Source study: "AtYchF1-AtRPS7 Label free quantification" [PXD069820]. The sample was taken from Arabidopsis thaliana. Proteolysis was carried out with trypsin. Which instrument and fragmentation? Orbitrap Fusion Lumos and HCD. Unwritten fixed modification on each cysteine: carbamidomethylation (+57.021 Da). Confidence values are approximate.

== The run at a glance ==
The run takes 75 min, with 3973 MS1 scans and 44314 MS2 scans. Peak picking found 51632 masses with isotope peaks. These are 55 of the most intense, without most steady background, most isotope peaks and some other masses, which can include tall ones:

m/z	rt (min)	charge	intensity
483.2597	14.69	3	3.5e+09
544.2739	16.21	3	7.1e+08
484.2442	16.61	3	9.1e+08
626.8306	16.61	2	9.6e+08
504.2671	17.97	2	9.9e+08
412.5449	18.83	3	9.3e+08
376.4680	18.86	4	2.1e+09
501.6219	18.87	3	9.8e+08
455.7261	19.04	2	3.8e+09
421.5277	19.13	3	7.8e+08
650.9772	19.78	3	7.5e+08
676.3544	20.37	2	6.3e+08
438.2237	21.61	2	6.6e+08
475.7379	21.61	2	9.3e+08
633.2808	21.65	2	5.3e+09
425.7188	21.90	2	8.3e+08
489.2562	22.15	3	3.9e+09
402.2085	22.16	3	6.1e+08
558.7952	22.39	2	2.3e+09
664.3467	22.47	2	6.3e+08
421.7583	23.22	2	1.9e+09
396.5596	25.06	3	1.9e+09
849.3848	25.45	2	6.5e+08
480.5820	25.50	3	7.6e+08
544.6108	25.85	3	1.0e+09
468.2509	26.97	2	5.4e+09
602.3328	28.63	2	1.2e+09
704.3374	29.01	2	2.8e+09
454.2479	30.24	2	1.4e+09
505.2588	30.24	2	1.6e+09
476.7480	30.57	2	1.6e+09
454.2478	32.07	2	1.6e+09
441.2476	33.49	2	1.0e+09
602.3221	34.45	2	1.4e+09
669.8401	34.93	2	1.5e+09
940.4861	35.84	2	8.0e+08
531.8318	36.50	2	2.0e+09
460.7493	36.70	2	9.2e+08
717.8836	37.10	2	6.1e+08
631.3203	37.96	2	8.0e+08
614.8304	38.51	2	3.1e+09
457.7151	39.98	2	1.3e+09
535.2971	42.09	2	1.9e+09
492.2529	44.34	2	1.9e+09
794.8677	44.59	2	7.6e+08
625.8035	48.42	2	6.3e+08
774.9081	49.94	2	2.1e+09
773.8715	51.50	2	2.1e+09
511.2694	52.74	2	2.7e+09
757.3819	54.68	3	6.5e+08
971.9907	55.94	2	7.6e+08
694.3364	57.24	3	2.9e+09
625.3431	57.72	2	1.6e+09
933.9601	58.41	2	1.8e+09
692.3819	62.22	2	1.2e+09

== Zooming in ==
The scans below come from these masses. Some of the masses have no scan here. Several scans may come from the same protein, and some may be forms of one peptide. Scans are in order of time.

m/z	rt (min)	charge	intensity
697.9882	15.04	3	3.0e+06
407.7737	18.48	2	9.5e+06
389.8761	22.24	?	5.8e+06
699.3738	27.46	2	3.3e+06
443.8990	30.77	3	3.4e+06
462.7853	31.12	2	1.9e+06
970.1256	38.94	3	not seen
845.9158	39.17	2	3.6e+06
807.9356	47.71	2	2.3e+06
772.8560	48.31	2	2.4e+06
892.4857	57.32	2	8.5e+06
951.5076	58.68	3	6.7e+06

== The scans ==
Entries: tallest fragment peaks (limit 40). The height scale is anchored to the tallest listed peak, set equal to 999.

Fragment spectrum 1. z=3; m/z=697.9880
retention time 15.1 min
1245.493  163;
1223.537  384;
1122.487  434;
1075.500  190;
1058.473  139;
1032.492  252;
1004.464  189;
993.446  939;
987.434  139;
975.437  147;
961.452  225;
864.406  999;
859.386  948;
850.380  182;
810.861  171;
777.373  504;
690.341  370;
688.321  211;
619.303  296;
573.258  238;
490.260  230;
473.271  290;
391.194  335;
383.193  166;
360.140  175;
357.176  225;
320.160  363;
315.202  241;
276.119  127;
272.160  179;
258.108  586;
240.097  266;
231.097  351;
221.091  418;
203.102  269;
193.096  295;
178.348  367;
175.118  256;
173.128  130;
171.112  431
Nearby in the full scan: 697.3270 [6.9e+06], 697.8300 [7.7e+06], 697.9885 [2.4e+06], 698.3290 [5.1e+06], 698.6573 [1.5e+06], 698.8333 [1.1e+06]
Ion assignments: 473.27 (y4) | 810.86 (y14^2+) | 859.39 (y15^2+) | 276.12 (b3) | 961.45 (y8-NH3) | 850.38 (y15-H2O^2+) | 258.11 (b3-H2O) | 357.18 (b4-H2O)
What it could be:
1. SSTVPSDSDTHDDFKPTQK 0.60
Protein: Monothiol glutaredoxin-S15, mitochondrial (GRXS15, Q8LBK6), if the peptide is right

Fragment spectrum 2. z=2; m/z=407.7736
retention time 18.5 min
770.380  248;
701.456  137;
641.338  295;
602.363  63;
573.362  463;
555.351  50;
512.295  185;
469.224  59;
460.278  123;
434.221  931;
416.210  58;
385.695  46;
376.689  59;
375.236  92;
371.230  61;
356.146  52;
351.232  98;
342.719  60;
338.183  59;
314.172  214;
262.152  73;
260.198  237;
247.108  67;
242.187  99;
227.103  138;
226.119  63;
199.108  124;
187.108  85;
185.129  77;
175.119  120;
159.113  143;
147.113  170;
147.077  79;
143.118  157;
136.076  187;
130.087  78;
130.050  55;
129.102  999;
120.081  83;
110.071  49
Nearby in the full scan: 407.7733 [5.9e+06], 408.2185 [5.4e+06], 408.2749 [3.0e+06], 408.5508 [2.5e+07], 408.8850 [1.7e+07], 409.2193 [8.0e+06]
Ion assignments: 147.11 (y1) | 260.20 (y2) | 460.28 (y4) | 573.36 (y5) | 701.46 (y6) | 351.23 (y6^2+) | 242.19 (b2) | 555.35 (b5) | 129.10 (y1-H2O) | 130.09 (y1-NH3) | 371.23 (y3-H2O) | 342.72 (y6-NH3^2+) | 314.17 (LAE internal)
What it could be:
1. LKLAEIK 0.99
Protein: Chlorophyll a-b binding protein, chloroplastic (AN1_LOCUS1714, A0A654EA44)
Likely co-fragmented peptide: VSGIPEEHLSR (3+, m/z 408.55): 175.12 (y1) | 187.11 (b2) | 262.15 (y2) | 375.24 (y3) | 512.30 (y4) | 641.34 (y5) | 770.38 (y6)

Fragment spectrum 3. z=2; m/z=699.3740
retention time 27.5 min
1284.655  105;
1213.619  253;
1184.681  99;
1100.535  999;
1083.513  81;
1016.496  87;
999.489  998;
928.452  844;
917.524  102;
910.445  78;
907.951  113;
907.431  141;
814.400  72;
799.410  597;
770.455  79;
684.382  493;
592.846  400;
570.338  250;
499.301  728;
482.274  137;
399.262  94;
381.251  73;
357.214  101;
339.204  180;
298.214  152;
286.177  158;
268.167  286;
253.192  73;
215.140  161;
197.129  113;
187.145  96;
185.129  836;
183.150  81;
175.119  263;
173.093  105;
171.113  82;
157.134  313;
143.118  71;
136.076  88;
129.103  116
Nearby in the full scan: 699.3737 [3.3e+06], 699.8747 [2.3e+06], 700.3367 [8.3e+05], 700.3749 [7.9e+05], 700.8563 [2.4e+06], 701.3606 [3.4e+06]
Ion assignments: 175.12 (y1) | 499.30 (y4) | 570.34 (y5) | 684.38 (y6) | 799.41 (y7) | 928.45 (y8) | 999.49 (y9) | 1100.54 (y10) | 1213.62 (y11) | 1284.66 (y12) | 185.13 (b2) | 298.21 (b3) | 399.26 (b4) | 482.27 (y4-NH3) | 910.45 (y8-H2O) | 1083.51 (y10-NH3) | 381.25 (b4-H2O) | 157.13 (a2) | 173.09 (TA internal) | 187.15 (LT-CO internal) | 197.13 (LT-H2O internal) | 215.14 (LT internal) | 268.17 (ALT-H2O internal) | 286.18 (ALT internal) | 357.21 (ALTA internal)
What it could be:
1. IALTAEDNAPQVR 0.99
Protein: Protein FREE1 (FREE1, Q9ASS2)

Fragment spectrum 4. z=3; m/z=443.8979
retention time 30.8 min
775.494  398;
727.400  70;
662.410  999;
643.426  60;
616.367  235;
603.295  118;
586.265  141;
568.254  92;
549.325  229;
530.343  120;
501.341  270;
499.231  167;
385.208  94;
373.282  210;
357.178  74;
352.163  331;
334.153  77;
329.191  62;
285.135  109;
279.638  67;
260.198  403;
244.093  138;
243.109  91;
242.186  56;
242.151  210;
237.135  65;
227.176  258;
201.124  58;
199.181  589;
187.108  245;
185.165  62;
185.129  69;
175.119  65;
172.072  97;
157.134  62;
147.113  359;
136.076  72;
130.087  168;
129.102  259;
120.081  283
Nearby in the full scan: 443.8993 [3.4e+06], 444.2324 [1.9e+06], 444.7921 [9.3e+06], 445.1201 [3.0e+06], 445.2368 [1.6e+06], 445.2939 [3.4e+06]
Ion assignments: 147.11 (y1) | 260.20 (y2) | 373.28 (y3) | 501.34 (y5) | 616.37 (y6) | 352.16 (b3) | 499.23 (b4) | 586.27 (b5) | 129.10 (y1-H2O) | 130.09 (y1-NH3) | 242.19 (y2-H2O) | 727.40 (y7-NH3) | 334.15 (b3-H2O) | 568.25 (b5-H2O) | 187.11 (a2) | 157.13 (AL-CO internal) | 185.13 (AL internal) | 199.18 (LL-CO internal) | 227.18 (LL internal) | 237.14 (VH internal) | 242.15 (GAL internal) | 244.09 (QD internal) | 285.14 (HF internal) | 357.18 (DGAL internal) | 120.08 (Imm-F)
What it could be:
1. DVHFSQDGALLK 0.99
Protein: F14D16.29 (Q9LMB4)

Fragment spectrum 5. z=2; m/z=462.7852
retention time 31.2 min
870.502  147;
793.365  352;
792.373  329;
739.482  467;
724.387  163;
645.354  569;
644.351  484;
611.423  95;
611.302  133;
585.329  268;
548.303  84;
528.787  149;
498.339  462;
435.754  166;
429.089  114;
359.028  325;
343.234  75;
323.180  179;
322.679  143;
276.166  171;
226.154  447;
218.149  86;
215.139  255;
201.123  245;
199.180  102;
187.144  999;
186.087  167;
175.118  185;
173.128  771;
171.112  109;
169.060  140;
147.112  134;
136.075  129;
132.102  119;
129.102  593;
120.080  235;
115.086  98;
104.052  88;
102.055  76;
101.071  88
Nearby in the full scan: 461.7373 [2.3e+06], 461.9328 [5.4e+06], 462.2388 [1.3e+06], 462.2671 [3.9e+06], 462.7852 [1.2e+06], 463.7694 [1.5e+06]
Ion assignments: 175.12 (y1) | 498.34 (y4) | 611.42 (y5) | 739.48 (y7) | 186.09 (b2) | 169.06 (b2-NH3) | 101.07 (Imm-Q)
What it could be:
1. GQGAIPLIR 0.99
Protein: Photosystem I assembly protein Ycf4 (ycf4, P56788)

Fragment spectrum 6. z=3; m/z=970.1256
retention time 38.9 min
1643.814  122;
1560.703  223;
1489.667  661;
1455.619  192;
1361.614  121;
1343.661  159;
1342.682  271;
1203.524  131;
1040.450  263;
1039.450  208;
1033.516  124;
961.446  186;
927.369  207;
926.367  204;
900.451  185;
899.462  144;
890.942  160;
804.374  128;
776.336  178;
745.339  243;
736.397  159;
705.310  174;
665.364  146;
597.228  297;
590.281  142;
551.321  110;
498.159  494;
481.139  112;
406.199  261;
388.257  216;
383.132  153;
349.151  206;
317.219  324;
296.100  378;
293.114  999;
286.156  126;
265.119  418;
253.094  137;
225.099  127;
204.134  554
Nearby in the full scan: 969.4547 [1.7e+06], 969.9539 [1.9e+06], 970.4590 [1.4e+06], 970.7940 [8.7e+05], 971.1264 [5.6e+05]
Ion assignments: 590.28 (y5) | 705.31 (y6) | 804.37 (y7) | 1033.52 (y9) | 1489.67 (y13) | 745.34 (y13^2+) | 1560.70 (y14) | 293.11 (b2) | 406.20 (b3) | 265.12 (a2)
What it could be:
1. YEIVNGTTEVELAPEDDTKVDQGEEK 0.90
Protein: Nucleosome assembly protein 1;1 (NAP1;1, Q9SZI2)

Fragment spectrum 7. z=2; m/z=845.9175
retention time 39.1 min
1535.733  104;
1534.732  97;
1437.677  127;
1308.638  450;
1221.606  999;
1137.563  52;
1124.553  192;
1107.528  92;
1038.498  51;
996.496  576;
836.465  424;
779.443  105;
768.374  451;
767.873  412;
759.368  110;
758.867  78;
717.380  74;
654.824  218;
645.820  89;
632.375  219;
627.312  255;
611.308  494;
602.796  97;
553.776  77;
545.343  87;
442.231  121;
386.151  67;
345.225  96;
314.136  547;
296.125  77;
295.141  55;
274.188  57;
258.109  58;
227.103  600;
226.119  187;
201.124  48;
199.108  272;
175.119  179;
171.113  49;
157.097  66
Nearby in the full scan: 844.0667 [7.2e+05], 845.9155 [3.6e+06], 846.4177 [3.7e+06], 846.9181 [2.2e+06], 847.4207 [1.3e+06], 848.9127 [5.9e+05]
Ion assignments: 175.12 (y1) | 274.19 (y2) | 345.23 (y3) | 545.34 (y5) | 632.38 (y6) | 779.44 (y7) | 836.47 (y8) | 996.50 (y9) | 1124.55 (y10) | 1221.61 (y11) | 611.31 (y11^2+) | 1308.64 (y12) | 654.82 (y12^2+) | 1437.68 (y13) | 1534.73 (y14) | 767.87 (y14^2+) | 157.10 (b2) | 1107.53 (y10-NH3) | 553.78 (y10-H2O^2+) | 602.80 (y11-NH3^2+) | 645.82 (y12-H2O^2+) | 758.87 (y14-H2O^2+) | 171.11 (AV internal) | 199.11 (PE-CO internal) | 201.12 (SL internal) | 226.12 (PQ internal) | 227.10 (PE internal) | 296.13 (PES-H2O internal) | 314.14 (PES internal) | 386.15 (PQC internal) | 759.37 (y14-H2O^2+ 13C) | 768.37 (y14^2+ 13C) | 1535.73 (y14 13C)
What it could be:
1. GVPESPQCGFSSLAVR 0.99
Protein: Monothiol glutaredoxin-S15, mitochondrial (GRXS15, Q8LBK6)

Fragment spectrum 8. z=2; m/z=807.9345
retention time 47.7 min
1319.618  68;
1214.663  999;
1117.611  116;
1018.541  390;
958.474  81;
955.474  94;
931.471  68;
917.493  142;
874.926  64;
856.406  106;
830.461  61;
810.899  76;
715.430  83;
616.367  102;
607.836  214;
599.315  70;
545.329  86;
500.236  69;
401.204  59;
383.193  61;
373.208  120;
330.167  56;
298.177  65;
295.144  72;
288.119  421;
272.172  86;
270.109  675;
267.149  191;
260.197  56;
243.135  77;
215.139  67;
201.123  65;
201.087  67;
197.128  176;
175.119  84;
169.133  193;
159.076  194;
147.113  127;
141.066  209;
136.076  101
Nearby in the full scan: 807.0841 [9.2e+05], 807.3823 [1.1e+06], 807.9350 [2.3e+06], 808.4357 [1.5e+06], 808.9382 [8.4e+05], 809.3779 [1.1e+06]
Ion assignments: 147.11 (y1) | 260.20 (y2) | 545.33 (y5) | 616.37 (y6) | 715.43 (y7) | 830.46 (y8) | 917.49 (y9) | 1018.54 (y10) | 1117.61 (y11) | 1214.66 (y12) | 607.84 (y12^2+) | 159.08 (b2) | 288.12 (b3) | 401.20 (b4) | 141.07 (b2-H2O) | 270.11 (b3-H2O) | 383.19 (b4-H2O) | 373.21 (a4) | 169.13 (PV-CO internal) | 197.13 (PV internal) | 201.12 (VT internal) | 215.14 (EL-CO internal) | 243.14 (EL internal) | 298.18 (PVT internal) | 500.24 (PVTSD internal)
What it could be:
1. GTELPVTSDVAGEVLK 0.99
Protein: AT3g56130/F18O21_90 (BLP3, Q93W03)

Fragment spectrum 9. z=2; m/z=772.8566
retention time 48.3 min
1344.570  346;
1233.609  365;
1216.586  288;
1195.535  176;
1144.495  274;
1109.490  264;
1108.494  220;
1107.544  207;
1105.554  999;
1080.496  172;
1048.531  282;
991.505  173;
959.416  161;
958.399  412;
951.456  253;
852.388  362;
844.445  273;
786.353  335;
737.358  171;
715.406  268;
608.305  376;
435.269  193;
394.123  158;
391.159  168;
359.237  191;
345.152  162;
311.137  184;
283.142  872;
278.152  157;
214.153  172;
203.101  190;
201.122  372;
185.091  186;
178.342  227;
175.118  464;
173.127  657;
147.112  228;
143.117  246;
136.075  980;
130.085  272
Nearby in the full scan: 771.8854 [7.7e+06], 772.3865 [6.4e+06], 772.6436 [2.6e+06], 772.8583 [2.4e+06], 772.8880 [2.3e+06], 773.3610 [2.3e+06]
Ion assignments: 175.12 (y1) | 786.35 (y5) | 958.40 (y7) | 1144.50 (y9) | 1344.57 (y11) | 201.12 (b2) | 1108.49 (b10) | 173.13 (a2) | 1080.50 (a10) | 136.08 (Imm-Y) | 1109.49 (b10 13C)
What it could be:
1. TVAESVGDWYFDR 0.99
Protein: Pectin acetylesterase 3 (PAE3, O80731)

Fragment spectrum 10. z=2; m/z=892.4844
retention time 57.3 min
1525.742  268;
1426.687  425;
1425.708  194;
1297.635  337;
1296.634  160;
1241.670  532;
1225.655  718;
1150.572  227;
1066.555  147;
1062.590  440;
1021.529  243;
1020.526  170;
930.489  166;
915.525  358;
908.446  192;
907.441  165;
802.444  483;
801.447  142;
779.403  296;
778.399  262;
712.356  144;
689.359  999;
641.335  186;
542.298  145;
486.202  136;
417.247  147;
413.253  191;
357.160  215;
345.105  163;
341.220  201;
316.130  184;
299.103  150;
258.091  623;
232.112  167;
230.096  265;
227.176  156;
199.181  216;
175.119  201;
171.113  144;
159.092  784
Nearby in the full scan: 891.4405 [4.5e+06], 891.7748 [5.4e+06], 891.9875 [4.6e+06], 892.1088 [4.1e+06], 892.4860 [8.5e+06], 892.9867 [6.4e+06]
Ion assignments: 175.12 (y1) | 689.36 (y7) | 802.44 (y8) | 915.53 (y9) | 1062.59 (y10) | 1225.66 (y11) | 171.11 (b2)
What it could be:
1. AVSTSIYFLLPSGSVSR 0.90
Protein: F14D16.29 (Q9LMB4)

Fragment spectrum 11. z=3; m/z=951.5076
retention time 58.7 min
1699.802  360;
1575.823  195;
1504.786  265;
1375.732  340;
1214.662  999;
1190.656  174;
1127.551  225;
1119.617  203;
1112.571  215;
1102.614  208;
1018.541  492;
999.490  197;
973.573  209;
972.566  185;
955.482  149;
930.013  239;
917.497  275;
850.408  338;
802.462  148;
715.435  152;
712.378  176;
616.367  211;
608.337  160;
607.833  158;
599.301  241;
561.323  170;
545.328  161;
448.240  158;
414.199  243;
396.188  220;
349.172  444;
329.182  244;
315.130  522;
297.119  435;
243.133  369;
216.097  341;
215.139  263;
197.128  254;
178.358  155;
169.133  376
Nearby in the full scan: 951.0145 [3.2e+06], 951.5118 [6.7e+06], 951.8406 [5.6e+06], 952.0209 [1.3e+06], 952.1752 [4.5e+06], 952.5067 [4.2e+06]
Against scan 8, this peptide measures about 1237.65 Da heavier. Recurring here: that scan's y5, y6, y7, y9, y10, y12 and y12^2+.
Ion assignments: 545.33 (y5) | 616.37 (y6) | 715.44 (y7) | 917.50 (y9) | 1018.54 (y10) | 1214.66 (y12) | 607.83 (y12^2+) | 315.13 (b3) | 414.20 (b4) | 297.12 (b3-H2O) | 396.19 (b4-H2O) | 599.30 (PVTSDV internal) | 608.34 (y12^2+ 13C)
What it could be:
1. EGQVIGYLHQLGTELPVTSDVAGEVLK 0.90
Protein: AT3g56130/F18O21_90 (BLP3, Q93W03)

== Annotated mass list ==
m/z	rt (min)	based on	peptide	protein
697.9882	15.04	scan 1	SSTVPSDSDTHDDFKPTQK (uncertain)	GRXS15, if the peptide is right
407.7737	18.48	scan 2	LKLAEIK	Chlorophyll a-b binding protein, chloroplastic (A0A654EA44)
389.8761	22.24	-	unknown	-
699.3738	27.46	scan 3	IALTAEDNAPQVR	FREE1
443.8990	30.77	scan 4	DVHFSQDGALLK	F14D16.29 (Q9LMB4)
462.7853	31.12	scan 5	GQGAIPLIR	ycf4
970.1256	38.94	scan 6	YEIVNGTTEVELAPEDDTKVDQGEEK	NAP1;1
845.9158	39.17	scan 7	GVPESPQCGFSSLAVR	GRXS15
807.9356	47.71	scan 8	GTELPVTSDVAGEVLK	BLP3
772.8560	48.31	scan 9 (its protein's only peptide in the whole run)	TVAESVGDWYFDR	PAE3 (rests on one peptide)
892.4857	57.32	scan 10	AVSTSIYFLLPSGSVSR	F14D16.29 (Q9LMB4)
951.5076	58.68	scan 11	EGQVIGYLHQLGTELPVTSDVAGEVLK	BLP3

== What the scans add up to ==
- Scans 4 and 10: 2 peptides of F14D16.29 (Q9LMB4). These scans cover residues 56-72 and 134-145 of its 197 residues.
- Scans 8 and 11: 2 peptides of AT3g56130/F18O21_90 (BLP3, Q93W03). These scans cover residues 227-253 of its 281 residues.